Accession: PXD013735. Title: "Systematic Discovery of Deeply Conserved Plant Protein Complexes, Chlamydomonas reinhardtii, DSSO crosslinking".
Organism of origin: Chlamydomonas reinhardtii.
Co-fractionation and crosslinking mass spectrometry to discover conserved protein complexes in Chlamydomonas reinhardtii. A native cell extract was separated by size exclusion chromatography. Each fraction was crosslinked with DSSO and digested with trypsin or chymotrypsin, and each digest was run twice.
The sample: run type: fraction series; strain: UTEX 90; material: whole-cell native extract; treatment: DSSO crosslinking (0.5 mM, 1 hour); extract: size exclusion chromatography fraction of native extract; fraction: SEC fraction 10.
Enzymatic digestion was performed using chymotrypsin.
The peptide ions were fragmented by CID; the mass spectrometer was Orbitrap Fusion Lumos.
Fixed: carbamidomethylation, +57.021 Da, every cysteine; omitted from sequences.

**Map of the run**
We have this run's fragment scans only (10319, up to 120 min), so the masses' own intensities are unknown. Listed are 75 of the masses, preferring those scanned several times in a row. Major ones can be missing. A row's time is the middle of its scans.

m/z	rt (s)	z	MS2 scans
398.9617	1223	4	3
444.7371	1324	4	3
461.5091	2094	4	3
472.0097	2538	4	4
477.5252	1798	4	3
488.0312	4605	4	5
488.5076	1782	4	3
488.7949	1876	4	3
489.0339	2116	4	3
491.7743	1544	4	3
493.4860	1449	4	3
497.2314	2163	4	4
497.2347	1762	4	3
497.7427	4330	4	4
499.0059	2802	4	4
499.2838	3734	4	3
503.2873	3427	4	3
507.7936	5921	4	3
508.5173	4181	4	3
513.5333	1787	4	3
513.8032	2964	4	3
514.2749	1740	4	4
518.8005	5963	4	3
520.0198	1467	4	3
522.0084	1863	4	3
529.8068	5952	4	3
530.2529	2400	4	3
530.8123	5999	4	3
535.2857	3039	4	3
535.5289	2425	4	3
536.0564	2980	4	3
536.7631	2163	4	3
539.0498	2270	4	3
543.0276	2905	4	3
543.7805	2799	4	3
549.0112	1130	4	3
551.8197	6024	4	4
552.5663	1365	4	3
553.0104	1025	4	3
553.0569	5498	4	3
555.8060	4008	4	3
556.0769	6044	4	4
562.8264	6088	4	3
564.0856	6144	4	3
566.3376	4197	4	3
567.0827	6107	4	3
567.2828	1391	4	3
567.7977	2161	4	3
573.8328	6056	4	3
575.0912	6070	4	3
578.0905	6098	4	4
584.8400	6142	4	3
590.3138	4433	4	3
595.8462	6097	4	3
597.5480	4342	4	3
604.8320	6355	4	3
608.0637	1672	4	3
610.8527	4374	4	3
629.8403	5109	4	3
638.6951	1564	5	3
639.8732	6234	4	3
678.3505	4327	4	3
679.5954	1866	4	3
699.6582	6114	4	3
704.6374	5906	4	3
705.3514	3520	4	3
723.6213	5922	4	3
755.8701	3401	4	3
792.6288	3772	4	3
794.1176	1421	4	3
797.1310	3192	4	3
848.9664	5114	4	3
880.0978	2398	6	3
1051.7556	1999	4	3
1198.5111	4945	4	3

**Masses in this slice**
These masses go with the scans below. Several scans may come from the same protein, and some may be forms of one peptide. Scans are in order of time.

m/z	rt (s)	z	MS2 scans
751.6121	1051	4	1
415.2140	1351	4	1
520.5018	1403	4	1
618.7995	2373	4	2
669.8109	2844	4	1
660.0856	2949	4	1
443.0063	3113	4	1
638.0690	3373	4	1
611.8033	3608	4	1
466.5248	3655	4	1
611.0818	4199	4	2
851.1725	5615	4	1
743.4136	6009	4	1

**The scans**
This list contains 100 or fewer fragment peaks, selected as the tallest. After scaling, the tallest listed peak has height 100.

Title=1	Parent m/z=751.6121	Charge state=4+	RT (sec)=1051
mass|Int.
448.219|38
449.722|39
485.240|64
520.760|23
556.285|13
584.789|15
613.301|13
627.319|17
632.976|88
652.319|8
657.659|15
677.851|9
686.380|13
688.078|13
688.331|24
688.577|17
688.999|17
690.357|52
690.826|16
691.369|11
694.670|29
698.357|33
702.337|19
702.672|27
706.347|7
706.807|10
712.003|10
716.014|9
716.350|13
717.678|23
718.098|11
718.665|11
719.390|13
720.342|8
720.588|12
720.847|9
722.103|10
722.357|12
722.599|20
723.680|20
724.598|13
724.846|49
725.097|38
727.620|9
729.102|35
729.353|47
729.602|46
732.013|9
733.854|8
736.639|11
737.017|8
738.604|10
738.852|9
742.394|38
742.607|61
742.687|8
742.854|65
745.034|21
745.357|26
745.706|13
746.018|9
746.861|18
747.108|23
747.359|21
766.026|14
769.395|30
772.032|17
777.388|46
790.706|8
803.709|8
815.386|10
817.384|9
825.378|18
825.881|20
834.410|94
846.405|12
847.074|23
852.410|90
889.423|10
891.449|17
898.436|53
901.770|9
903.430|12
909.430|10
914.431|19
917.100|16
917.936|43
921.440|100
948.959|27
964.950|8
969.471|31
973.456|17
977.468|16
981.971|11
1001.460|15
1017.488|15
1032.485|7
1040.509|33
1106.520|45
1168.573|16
Peptide: AARQEAAAEAAQGKGKGGEDGQSGSGGKPNFA as its M+1 isotope
Confidence: almost certain, 99%
Also possible: n/a
From: VTT domain-containing protein (CHLRE_09g394954v5, A0A2K3DEI2)
Ions assigned: {"448.22": "y4", "690.36": "y7 +GGK", "777.39": "y8 +S", "834.41": "y9 +G", "921.44": "y10 +S", "1106.52": "y12 +GQ", "825.38": "y18²⁺", "889.42": "y19²⁺ +K", "917.94": "y20²⁺ +G", "981.97": "y21²⁺ +Q", "1017.49": "y22²⁺ +A", "702.34": "y23³⁺ +A", "745.36": "y24³⁺ +E", "556.29": "b5", "627.32": "b6 +A", "698.36": "b7 +A", "769.40": "b8 +A", "898.44": "b9 +E", "449.72": "b9²⁺", "969.47": "b10 +A", "485.24": "b10²⁺", "1040.51": "b11 +A", "520.76": "b11²⁺", "1168.57": "b12 +Q", "584.79": "b12²⁺", "613.30": "b13²⁺ +G", "891.45": "b19²⁺", "948.96": "b20²⁺ +D", "632.98": "b20³⁺", "977.47": "b21²⁺ +G", "694.67": "b22³⁺ +Q", "723.68": "b23³⁺ +S", "742.69": "b24³⁺ +G", "790.71": "b26³⁺ +SG", "852.41": "b28³⁺ +GK", "817.38": "y9-NH3", "903.43": "y10-H2O", "909.43": "y20-NH3²⁺", "973.46": "y21-NH3²⁺", "746.86": "p-H2O⁴⁺", "747.11": "p-NH3⁴⁺", "702.67": "y23³⁺ 13C", "747.36": "p-NH3⁴⁺ 13C", "825.88": "y18²⁺ 13C"}

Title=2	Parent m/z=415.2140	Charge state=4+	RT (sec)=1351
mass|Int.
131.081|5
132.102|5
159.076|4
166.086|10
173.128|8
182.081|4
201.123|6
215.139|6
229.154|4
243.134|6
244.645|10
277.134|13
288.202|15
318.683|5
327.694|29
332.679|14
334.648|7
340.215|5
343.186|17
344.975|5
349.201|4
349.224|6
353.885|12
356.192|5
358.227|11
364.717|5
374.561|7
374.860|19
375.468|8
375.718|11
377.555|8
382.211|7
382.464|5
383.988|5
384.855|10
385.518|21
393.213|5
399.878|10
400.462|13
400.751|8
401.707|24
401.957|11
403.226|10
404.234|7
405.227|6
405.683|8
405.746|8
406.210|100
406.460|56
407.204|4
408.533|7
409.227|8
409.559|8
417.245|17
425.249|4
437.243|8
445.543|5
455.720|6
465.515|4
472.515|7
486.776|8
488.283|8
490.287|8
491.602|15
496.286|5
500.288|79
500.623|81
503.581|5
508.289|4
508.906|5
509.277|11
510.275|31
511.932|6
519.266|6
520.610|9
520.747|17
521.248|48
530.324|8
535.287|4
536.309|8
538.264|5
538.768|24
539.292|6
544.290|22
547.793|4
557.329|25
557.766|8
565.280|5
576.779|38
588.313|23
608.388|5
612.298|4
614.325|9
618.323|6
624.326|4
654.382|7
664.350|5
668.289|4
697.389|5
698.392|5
Peptide: EKTPDDVKAADAERL
Confidence: highly likely, 90%
Also possible: n/a
From: valine--tRNA ligase (CHLRE_12g537100v5, A0A2K3D577)
Ions assigned: {"132.10": "y1 +L", "288.20": "y2 +R", "417.25": "y3 +E", "488.28": "y4 +A", "244.65": "y4²⁺", "437.24": "y8²⁺", "486.78": "y9²⁺ +V", "544.29": "y10²⁺ +D", "510.28": "y14³⁺", "535.29": "y10-H2O²⁺", "277.13": "b5-H2O²⁺", "668.29": "b6-H2O", "334.65": "b6-H2O²⁺", "519.27": "b10-H2O²⁺", "576.78": "b11-H2O²⁺", "612.30": "b12-H2O²⁺"}

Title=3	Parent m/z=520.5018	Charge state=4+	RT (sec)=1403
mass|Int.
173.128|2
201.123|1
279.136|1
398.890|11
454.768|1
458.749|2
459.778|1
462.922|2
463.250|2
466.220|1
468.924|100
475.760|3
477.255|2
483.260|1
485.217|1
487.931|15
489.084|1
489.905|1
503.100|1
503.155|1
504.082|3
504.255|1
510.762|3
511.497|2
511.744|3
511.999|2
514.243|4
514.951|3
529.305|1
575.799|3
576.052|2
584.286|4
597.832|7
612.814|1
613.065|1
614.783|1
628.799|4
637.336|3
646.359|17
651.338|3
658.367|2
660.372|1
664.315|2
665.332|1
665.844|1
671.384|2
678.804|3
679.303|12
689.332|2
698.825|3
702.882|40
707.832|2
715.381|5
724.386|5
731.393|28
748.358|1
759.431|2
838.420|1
Peptide: AGNHTLASASEKDNVVRM[Oxidation]Y
Confidence: highly likely, 90%
Also possible: n/a
From: Uncharacterized protein (CHLRE_08g362650v5, A0A2K3DGM1)
Ions assigned: {"485.22": "y3 +RM[Oxidation]Y", "584.29": "y4 +V", "628.80": "y10²⁺", "664.32": "y11²⁺ +A", "707.83": "y12²⁺ +S", "665.33": "b7", "698.83": "b14²⁺", "466.22": "b14³⁺", "748.36": "b15²⁺ +V", "637.34": "a7"}

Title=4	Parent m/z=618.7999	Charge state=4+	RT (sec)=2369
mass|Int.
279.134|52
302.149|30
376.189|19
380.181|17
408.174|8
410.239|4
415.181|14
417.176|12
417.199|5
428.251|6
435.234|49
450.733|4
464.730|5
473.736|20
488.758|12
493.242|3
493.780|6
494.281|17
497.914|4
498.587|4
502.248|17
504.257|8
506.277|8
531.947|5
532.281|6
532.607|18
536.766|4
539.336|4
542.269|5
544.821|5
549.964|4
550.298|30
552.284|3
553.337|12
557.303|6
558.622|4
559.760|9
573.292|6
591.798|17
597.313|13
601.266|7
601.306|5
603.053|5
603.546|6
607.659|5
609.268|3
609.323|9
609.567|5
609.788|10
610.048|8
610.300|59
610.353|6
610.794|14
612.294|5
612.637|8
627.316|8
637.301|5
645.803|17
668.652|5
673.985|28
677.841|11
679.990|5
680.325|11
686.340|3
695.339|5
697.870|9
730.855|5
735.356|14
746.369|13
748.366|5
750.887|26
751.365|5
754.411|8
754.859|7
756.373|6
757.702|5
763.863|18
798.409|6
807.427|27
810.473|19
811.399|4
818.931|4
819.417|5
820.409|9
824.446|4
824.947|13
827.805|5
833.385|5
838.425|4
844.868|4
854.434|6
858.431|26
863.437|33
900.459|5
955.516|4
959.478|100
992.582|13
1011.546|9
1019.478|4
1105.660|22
Peptide: TTRPETM[Oxidation]LGDTAVAVHPEDPRY
Confidence: highly likely, 90%
Also possible: n/a
From: valine--tRNA ligase (CHLRE_12g537100v5, A0A2K3D577)
Ions assigned: {"435.23": "y3 +PRY", "542.27": "y9²⁺", "591.80": "y10²⁺ +V", "627.32": "y11²⁺ +A", "677.84": "y12²⁺ +T", "735.36": "y13²⁺ +D", "763.86": "y14²⁺ +G", "820.41": "y15²⁺ +L", "686.34": "b6", "833.39": "b7 +M[Oxidation]", "417.20": "b7²⁺", "473.74": "b8²⁺ +L", "502.25": "b9²⁺ +G", "559.76": "b10²⁺ +D", "645.80": "b12²⁺ +TA", "695.34": "b13²⁺ +V", "730.86": "b14²⁺ +A", "1019.48": "b19²⁺", "679.99": "b19³⁺", "754.86": "y14-H2O²⁺", "811.40": "y15-H2O²⁺", "464.73": "b8-H2O²⁺", "493.24": "b9-H2O²⁺", "680.33": "b19³⁺ 13C"}

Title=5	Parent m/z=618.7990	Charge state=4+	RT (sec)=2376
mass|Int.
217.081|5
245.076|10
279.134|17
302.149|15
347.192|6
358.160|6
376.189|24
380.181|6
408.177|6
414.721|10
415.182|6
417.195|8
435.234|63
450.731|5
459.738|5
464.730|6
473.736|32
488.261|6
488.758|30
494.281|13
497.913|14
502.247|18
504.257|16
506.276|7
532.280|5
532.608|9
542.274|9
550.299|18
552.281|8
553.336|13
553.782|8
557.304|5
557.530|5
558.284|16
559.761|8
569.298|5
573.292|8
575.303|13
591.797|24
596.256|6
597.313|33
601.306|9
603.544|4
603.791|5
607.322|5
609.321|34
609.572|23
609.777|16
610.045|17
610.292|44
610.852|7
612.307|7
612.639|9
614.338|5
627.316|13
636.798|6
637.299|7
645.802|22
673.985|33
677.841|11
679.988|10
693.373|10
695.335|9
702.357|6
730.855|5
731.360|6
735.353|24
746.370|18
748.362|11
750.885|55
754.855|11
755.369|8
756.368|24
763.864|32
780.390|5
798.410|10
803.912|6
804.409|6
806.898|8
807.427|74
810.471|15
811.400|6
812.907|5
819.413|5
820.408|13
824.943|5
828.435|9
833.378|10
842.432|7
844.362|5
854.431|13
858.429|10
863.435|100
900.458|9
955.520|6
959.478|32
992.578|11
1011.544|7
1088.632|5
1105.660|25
The same precursor as scan 4 and at about the same time. The peaks in common include that scan's b19³⁺, y3, y10²⁺, y11²⁺, y12²⁺, y13²⁺, y14²⁺ and y15²⁺.
Peptide: TTRPETM[Oxidation]LGDTAVAVHPEDPRY
Confidence: highly likely, 90%
Also possible: n/a
From: valine--tRNA ligase (CHLRE_12g537100v5, A0A2K3D577)
Ions assigned: {"435.23": "y3 +PRY", "591.80": "y10²⁺", "627.32": "y11²⁺ +A", "677.84": "y12²⁺ +T", "735.35": "y13²⁺ +D", "763.86": "y14²⁺ +G", "820.41": "y15²⁺ +L", "833.38": "b7", "417.20": "b7²⁺", "473.74": "b8²⁺ +L", "502.25": "b9²⁺ +G", "559.76": "b10²⁺ +D", "645.80": "b12²⁺ +TA", "695.34": "b13²⁺ +V", "730.86": "b14²⁺ +A", "780.39": "b15²⁺ +V", "679.99": "b19³⁺", "754.86": "y14-H2O²⁺", "811.40": "y15-H2O²⁺", "464.73": "b8-H2O²⁺", "636.80": "b12-H2O²⁺", "637.30": "b12-H2O²⁺ 13C", "731.36": "b14²⁺ 13C"}

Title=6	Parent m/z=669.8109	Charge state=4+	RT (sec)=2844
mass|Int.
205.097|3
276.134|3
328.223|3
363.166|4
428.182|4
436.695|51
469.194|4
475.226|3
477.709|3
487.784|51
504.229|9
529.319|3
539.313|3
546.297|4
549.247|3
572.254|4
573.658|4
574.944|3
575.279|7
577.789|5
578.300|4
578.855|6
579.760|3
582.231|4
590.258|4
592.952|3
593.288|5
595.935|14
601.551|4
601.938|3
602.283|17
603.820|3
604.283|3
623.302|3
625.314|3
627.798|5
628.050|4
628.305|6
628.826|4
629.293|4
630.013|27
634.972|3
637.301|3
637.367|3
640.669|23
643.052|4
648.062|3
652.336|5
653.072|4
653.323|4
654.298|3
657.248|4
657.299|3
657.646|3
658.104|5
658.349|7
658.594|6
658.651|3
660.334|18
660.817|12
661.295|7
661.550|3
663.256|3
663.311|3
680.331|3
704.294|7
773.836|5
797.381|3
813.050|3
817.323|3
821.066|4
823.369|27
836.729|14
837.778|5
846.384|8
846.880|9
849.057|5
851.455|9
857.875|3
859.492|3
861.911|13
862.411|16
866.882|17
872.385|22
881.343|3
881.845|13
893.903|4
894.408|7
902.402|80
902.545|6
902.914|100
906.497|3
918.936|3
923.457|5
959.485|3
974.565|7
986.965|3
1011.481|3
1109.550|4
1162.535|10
Peptide: HIVDTNCNPGLADHFIPANDDARN
Confidence: highly likely, 90%
Also possible: n/a
From: Small ribosomal subunit protein uS2c (rps2, A0A218N8X3)
Ions assigned: {"475.23": "y4", "590.26": "y5 +D", "704.29": "y6 +N", "872.39": "y8 +PA", "436.70": "y8²⁺", "861.91": "y16²⁺", "574.94": "y16³⁺", "918.94": "y17²⁺ +N", "680.33": "b6", "477.71": "b8²⁺ +CN", "846.38": "b15²⁺", "902.91": "b16²⁺ +I", "602.28": "b16³⁺", "986.97": "b18²⁺ +PA", "428.18": "y8-NH3²⁺", "663.31": "b6-NH3", "469.19": "b8-NH3²⁺", "894.41": "b16-NH3²⁺", "652.34": "a6", "846.88": "b15²⁺ 13C", "862.41": "y16²⁺ 13C"}

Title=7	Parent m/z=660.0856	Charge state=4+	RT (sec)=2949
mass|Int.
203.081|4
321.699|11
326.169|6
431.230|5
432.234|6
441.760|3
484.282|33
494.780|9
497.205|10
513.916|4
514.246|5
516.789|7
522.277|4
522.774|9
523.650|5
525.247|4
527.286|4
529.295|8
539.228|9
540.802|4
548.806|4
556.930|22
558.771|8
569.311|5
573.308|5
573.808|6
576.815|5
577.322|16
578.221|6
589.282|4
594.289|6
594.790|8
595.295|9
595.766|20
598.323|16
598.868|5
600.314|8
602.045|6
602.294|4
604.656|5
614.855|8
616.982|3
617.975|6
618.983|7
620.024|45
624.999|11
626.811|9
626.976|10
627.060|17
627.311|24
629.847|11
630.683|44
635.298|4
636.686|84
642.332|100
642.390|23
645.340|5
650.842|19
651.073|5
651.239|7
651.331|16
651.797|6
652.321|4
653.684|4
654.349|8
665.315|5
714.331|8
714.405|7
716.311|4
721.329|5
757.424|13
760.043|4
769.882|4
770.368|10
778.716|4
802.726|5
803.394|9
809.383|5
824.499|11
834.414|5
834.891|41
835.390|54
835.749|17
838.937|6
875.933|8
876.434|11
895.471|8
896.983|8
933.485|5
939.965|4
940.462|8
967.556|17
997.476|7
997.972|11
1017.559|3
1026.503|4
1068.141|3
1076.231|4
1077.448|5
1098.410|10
Peptide: SGGRRSPDM[Oxidation]PGPSGAIEPLDPGTRVL as its M+2 isotope
Confidence: about even, 55%
Also possible: n/a
From: Uncharacterized protein (CHLRE_01g025400v5, A0A2K3E6E5), if the peptide is right
Ions assigned: {"642.39": "y6", "321.70": "y6²⁺", "757.42": "y7 +D", "967.56": "y9 +PL", "484.28": "y9²⁺", "548.81": "y10²⁺ +E", "760.04": "y22³⁺", "770.37": "b16²⁺", "513.92": "b16³⁺", "834.89": "b17²⁺ +E", "556.93": "b17³⁺", "589.28": "b18³⁺ +P", "939.97": "b19²⁺ +L", "626.98": "b19³⁺", "997.48": "b20²⁺ +D", "665.32": "b20³⁺", "514.25": "b16³⁺ 13C", "627.31": "b19³⁺ 13C", "835.39": "b17²⁺ 13C", "940.46": "b19²⁺ 13C", "997.97": "b20²⁺ 13C"}

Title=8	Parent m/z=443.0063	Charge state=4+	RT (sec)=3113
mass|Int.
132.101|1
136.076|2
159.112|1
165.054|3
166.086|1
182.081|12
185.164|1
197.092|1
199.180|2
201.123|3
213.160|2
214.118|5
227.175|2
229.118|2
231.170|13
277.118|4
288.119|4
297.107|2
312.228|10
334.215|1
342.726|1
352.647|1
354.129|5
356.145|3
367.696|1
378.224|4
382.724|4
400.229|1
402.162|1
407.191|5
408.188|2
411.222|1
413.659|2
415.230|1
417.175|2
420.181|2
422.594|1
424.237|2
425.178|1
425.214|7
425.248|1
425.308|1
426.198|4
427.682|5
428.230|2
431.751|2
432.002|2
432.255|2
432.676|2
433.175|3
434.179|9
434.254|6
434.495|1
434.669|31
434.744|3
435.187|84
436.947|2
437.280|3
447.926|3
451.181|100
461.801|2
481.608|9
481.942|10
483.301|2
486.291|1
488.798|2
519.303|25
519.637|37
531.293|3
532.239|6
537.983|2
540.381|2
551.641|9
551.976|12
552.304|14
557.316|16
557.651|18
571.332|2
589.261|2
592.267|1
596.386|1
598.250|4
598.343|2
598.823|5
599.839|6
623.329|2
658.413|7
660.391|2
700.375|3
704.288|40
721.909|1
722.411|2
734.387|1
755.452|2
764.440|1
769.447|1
Peptide: VNITEHVLVPEHRIL
Confidence: highly likely, 90%
Also possible: n/a
From: DNA-directed RNA polymerases I, II, and III subunit RPABC1 (CHLRE_09g403219v5, A0A2K3DF68)
Ions assigned: {"132.10": "y1 +L", "764.44": "y6", "382.72": "y6²⁺", "432.26": "y7²⁺ +V", "488.80": "y8²⁺ +L", "447.93": "y11³⁺ +EHV", "721.91": "y12²⁺ +T", "481.61": "y12³⁺", "519.30": "y13³⁺ +I", "557.32": "y14³⁺ +N", "214.12": "b2 +VN", "227.18": "y2-H2O", "769.45": "y13-H2O²⁺", "197.09": "b2-NH3", "411.22": "b4-NH3", "481.94": "y12³⁺ 13C", "519.64": "y13³⁺ 13C", "557.65": "y14³⁺ 13C", "722.41": "y12²⁺ 13C"}

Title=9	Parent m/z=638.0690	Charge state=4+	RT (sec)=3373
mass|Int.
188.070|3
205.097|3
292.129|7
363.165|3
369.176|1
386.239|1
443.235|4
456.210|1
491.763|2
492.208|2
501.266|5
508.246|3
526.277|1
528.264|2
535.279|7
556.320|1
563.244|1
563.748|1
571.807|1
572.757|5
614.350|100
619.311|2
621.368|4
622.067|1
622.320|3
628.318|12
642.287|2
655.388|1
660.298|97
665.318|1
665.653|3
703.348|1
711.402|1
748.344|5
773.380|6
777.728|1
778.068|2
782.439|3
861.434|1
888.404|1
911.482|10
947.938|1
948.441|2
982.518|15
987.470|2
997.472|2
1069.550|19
Peptide: M[Oxidation]AAQDQPHERLVFPEEVLPRGN
Confidence: about even, 60%
Also possible: n/a
From: Photosystem II D2 protein (psbD, P06007), if the peptide is right
Ions assigned: {"443.24": "y4", "556.32": "y5 +L", "655.39": "y6 +V", "777.73": "y20³⁺", "947.94": "b16²⁺", "997.47": "b17²⁺ +V", "665.32": "b17³⁺", "622.07": "p-CH4SO⁴⁺", "622.32": "p-CH4SO⁴⁺ 13C", "665.65": "b17³⁺ 13C", "778.07": "y20³⁺ 13C", "948.44": "b16²⁺ 13C"}

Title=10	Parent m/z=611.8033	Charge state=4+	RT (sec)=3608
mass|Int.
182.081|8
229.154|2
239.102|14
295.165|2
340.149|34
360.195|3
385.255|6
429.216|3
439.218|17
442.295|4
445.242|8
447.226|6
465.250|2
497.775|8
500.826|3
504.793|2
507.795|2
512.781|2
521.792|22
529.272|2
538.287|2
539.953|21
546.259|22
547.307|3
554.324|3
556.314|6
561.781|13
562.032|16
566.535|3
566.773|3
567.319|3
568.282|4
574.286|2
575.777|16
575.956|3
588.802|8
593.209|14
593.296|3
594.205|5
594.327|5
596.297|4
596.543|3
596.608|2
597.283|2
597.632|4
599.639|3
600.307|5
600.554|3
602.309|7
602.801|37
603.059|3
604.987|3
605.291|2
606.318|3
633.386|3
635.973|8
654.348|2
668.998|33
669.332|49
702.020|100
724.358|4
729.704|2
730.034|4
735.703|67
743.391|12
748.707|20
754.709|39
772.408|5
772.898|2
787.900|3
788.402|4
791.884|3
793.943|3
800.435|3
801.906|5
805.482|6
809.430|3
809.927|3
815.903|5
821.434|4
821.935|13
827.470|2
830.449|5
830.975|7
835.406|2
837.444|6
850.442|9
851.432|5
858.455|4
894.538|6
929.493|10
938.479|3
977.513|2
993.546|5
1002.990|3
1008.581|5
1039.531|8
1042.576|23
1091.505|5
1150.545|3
Peptide: RELKDM[Oxidation]FAEVGGVDRADVVTGY as its M+1 isotope
Confidence: more likely than not, 80%
Also possible: n/a
From: Gbp1p (GBP1, Q39568), if the peptide is right
Ions assigned: {"182.08": "y1 +Y", "239.10": "y2 +G", "340.15": "y3 +T", "439.22": "y4 +V", "538.29": "y5 +V", "597.63": "b16³⁺", "635.97": "b17³⁺ +D", "1002.99": "b18²⁺ +V", "669.00": "b18³⁺", "702.02": "b19³⁺ +V", "735.70": "b20³⁺ +T", "754.71": "b21³⁺ +G", "447.23": "int(FAEV)", "669.33": "b18³⁺ 13C"}

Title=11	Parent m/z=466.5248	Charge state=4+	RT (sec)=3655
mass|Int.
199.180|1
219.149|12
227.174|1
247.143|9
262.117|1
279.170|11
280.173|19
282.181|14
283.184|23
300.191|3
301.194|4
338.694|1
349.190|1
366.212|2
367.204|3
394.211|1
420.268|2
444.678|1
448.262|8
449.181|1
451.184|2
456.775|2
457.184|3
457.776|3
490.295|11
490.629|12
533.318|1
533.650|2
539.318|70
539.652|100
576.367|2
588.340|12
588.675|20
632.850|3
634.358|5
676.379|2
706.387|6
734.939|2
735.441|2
Peptide: VFFPEEQKVGVKTIKL as its M+1 isotope
Confidence: about even, 60%
Also possible: n/a
From: DNA-directed RNA polymerases I, II, and III subunit RPABC1 (CHLRE_09g403219v5, A0A2K3DF68), if the peptide is right
Ions assigned: {"734.94": "y13²⁺", "490.30": "y13³⁺", "539.32": "y14³⁺ +F", "588.34": "y15³⁺ +F", "247.14": "b2 +VF", "394.21": "b3 +F", "219.15": "a2", "490.63": "y13³⁺ 13C", "539.65": "y14³⁺ 13C", "588.68": "y15³⁺ 13C", "735.44": "y13²⁺ 13C"}

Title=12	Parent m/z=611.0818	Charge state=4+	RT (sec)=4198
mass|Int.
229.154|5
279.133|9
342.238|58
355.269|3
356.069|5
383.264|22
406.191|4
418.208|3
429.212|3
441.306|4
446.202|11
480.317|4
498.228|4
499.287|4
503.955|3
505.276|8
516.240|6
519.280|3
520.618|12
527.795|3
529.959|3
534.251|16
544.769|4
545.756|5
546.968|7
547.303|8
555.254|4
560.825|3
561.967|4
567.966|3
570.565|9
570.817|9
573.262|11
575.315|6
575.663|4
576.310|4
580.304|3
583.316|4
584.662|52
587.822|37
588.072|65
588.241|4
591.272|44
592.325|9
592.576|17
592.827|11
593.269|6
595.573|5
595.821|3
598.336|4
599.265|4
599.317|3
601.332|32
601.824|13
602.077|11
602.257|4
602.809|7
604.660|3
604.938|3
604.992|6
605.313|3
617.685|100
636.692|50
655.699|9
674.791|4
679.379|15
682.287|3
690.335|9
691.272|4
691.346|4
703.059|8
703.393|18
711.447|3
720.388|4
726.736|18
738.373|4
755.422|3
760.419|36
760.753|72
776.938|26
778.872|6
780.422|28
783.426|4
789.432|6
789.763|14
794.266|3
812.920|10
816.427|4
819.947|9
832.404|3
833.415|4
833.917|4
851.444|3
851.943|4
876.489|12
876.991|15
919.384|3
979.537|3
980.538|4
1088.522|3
Peptide: NKQRQAKITQELAEIVGGAAATSG
Confidence: highly likely, 90%
Also possible: n/a
From: ATP synthase gamma chain, chloroplastic (ATPC, P12113)
Ions assigned: {"406.19": "y5", "534.25": "y7 +GA", "591.27": "y8 +G", "690.34": "y9 +V", "755.42": "b13²⁺", "503.96": "b13³⁺", "819.95": "b14²⁺ +E", "546.97": "b14³⁺", "876.49": "b15²⁺ +I", "584.66": "b15³⁺", "617.69": "b16³⁺ +V", "636.69": "b17³⁺ +G", "655.70": "b18³⁺ +G", "679.38": "b19³⁺ +A", "703.06": "b20³⁺ +A", "726.74": "b21³⁺ +A", "760.42": "b22³⁺ +T", "789.43": "b23³⁺ +S", "516.24": "y7-H2O", "573.26": "y8-H2O", "547.30": "b14³⁺ 13C", "703.39": "b20³⁺ 13C", "760.75": "b22³⁺ 13C", "789.76": "b23³⁺ 13C", "876.99": "b15²⁺ 13C"}

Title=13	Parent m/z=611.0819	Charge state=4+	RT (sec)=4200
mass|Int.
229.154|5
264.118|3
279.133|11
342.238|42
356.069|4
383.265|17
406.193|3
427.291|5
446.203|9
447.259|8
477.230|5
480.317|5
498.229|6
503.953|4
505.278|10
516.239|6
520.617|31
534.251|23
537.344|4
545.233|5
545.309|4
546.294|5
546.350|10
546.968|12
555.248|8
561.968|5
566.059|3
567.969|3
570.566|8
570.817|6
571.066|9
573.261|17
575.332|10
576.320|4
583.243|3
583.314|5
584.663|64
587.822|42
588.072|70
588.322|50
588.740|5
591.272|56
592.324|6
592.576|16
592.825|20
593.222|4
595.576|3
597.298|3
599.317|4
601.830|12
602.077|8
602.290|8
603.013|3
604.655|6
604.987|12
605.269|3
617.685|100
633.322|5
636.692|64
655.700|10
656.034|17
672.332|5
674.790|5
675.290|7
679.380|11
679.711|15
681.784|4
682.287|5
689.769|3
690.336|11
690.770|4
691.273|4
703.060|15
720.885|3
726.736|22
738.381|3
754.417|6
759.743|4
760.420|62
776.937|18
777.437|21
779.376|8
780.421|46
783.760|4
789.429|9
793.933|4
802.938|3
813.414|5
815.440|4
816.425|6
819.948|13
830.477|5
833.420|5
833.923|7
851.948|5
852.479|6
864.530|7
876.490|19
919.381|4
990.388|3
Same precursor as scan 12 and at about the same time. Recurring here: that scan's b20³⁺, b21³⁺, b22³⁺, b23³⁺, y5, y7, y8 and y9.
Peptide: NKQRQAKITQELAEIVGGAAATSG
Confidence: highly likely, 90%
Also possible: n/a
From: ATP synthase gamma chain, chloroplastic (ATPC, P12113)
Ions assigned: {"264.12": "y3 +TSG", "406.19": "y5 +AA", "477.23": "y6 +A", "534.25": "y7 +G", "591.27": "y8 +G", "690.34": "y9 +V", "503.95": "b13³⁺", "819.95": "b14²⁺ +E", "546.97": "b14³⁺", "876.49": "b15²⁺ +I", "584.66": "b15³⁺", "617.69": "b16³⁺ +V", "636.69": "b17³⁺ +G", "655.70": "b18³⁺ +G", "679.38": "b19³⁺ +A", "703.06": "b20³⁺ +A", "726.74": "b21³⁺ +A", "760.42": "b22³⁺ +T", "789.43": "b23³⁺ +S", "516.24": "y7-H2O", "573.26": "y8-H2O", "672.33": "y9-H2O", "656.03": "b18³⁺ 13C", "679.71": "b19³⁺ 13C"}

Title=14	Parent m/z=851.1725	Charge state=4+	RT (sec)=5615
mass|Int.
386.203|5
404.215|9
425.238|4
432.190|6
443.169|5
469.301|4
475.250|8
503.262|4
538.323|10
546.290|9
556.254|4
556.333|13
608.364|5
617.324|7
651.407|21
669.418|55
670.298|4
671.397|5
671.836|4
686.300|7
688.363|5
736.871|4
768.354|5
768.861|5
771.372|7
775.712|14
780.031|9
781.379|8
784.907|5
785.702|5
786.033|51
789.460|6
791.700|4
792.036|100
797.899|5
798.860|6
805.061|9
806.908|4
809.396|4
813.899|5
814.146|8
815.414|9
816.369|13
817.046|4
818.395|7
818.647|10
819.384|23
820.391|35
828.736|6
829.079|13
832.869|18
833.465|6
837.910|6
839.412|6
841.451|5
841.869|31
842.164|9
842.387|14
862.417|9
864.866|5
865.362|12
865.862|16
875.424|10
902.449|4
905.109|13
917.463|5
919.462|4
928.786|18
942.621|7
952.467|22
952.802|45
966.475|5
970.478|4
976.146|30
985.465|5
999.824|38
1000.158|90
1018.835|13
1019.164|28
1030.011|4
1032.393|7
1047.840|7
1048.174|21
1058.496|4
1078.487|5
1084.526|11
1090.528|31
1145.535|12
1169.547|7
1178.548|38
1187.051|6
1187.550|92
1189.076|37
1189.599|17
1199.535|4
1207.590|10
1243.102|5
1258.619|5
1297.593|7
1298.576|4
Peptide: ASAQEAGKAAVADATGAASSAAADARAAATGAAAAAGSQL as its M+1 isotope
Confidence: more likely than not, 80%
Also possible: n/a
From: Uncharacterized protein (CHLRE_06g263250v5, A0A2K3DMT2), if the peptide is right
Ions assigned: {"404.22": "y4", "475.25": "y5 +A", "546.29": "y6 +A", "617.32": "y7 +A", "688.36": "y8 +A", "917.46": "y11 +TGA", "736.87": "y17²⁺", "1030.01": "y25²⁺", "1258.62": "y30²⁺", "671.84": "b15²⁺", "771.37": "b18²⁺ +GAA", "781.38": "b27³⁺", "805.06": "b28³⁺ +A", "828.74": "b29³⁺ +A", "862.42": "b30³⁺ +T", "905.11": "b32³⁺ +GA", "928.79": "b33³⁺ +A", "952.47": "b34³⁺ +A", "976.15": "b35³⁺ +A", "999.82": "b36³⁺ +A", "1018.84": "b37³⁺ +G", "1047.84": "b38³⁺ +S", "1090.53": "b39³⁺ +Q", "386.20": "y4-H2O", "952.80": "b34³⁺ 13C", "1000.16": "b36³⁺ 13C", "1019.16": "b37³⁺ 13C", "1048.17": "b38³⁺ 13C"}

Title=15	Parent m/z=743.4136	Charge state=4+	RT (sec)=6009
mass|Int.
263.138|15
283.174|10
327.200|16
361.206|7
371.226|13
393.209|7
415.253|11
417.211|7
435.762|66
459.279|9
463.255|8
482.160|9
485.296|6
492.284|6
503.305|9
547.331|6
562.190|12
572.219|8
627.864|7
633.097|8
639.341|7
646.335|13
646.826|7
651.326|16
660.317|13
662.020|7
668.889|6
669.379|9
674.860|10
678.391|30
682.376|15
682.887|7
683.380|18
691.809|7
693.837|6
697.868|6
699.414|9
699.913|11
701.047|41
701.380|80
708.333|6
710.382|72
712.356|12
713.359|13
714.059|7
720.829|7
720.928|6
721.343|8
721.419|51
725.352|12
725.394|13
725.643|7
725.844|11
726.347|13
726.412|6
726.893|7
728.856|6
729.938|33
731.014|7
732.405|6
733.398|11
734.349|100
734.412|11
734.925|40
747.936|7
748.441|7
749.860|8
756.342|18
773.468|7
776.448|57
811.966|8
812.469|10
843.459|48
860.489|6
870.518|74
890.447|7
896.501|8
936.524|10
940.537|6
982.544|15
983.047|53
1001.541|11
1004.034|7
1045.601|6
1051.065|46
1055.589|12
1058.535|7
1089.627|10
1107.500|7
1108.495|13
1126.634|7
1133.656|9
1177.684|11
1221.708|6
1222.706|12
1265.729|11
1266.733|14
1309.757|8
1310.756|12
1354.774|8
Peptide: VKPPAADAAATAAAAAAGPDLSLVPPLGAIRF
Confidence: highly likely, 90%
Also possible: n/a
From: Uncharacterized protein (CHLRE_12g492350v5, A0A2K3D1X5)
Ions assigned: {"773.47": "y7", "870.52": "y8 +P", "435.76": "y8²⁺", "485.30": "y9²⁺ +V", "699.41": "y13²⁺", "747.94": "y14²⁺ +P", "776.45": "y15²⁺ +G", "811.97": "y16²⁺ +A", "639.34": "b15²⁺", "674.86": "b16²⁺ +A", "710.38": "b17²⁺ +A", "1001.54": "b23²⁺", "1051.07": "b24²⁺ +V", "732.41": "b8-H2O", "701.38": "b17-H2O²⁺", "699.91": "y13²⁺ 13C", "748.44": "y14²⁺ 13C", "812.47": "y16²⁺ 13C"}

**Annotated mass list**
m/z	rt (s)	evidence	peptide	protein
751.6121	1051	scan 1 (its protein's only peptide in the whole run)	AARQEAAAEAAQGKGKGGEDGQSGSGGKPNFA as its M+1 isotope	VTT domain-containing protein (A0A2K3DEI2) (rests on one peptide)
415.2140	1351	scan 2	EKTPDDVKAADAERL	valine--tRNA ligase (A0A2K3D577)
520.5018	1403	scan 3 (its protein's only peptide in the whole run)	AGNHTLASASEKDNVVRM[Oxidation]Y	Uncharacterized protein (A0A2K3DGM1) (rests on one peptide)
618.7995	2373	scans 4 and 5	TTRPETM[Oxidation]LGDTAVAVHPEDPRY	valine--tRNA ligase (A0A2K3D577)
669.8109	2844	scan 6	HIVDTNCNPGLADHFIPANDDARN	rps2
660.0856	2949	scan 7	SGGRRSPDM[Oxidation]PGPSGAIEPLDPGTRVL as its M+2 isotope (uncertain)	Uncharacterized protein (A0A2K3E6E5), if the peptide is right
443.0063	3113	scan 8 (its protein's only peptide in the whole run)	VNITEHVLVPEHRIL	DNA-directed RNA polymerases I, II, and III subunit RPABC1 (A0A2K3DF68) (rests on one peptide)
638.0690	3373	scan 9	M[Oxidation]AAQDQPHERLVFPEEVLPRGN (uncertain)	psbD, if the peptide is right
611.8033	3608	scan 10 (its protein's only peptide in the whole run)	RELKDM[Oxidation]FAEVGGVDRADVVTGY as its M+1 isotope (uncertain)	GBP1, if the peptide is right (rests on one peptide)
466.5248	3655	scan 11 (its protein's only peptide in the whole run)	VFFPEEQKVGVKTIKL as its M+1 isotope (uncertain)	DNA-directed RNA polymerases I, II, and III subunit RPABC1 (A0A2K3DF68), if the peptide is right (rests on one peptide)
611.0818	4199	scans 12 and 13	NKQRQAKITQELAEIVGGAAATSG	ATPC
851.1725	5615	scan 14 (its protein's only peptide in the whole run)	ASAQEAGKAAVADATGAASSAAADARAAATGAAAAAGSQL as its M+1 isotope (uncertain)	Uncharacterized protein (A0A2K3DMT2), if the peptide is right (rests on one peptide)
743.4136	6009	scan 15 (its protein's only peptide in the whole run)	VKPPAADAAATAAAAAAGPDLSLVPPLGAIRF	Uncharacterized protein (A0A2K3D1X5) (rests on one peptide)

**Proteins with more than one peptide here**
- Scans 2, 4 and 5: 2 peptides of valine--tRNA ligase (CHLRE_12g537100v5, A0A2K3D577). These scans cover residues 555-576 and 1261-1275 of its 1299 residues.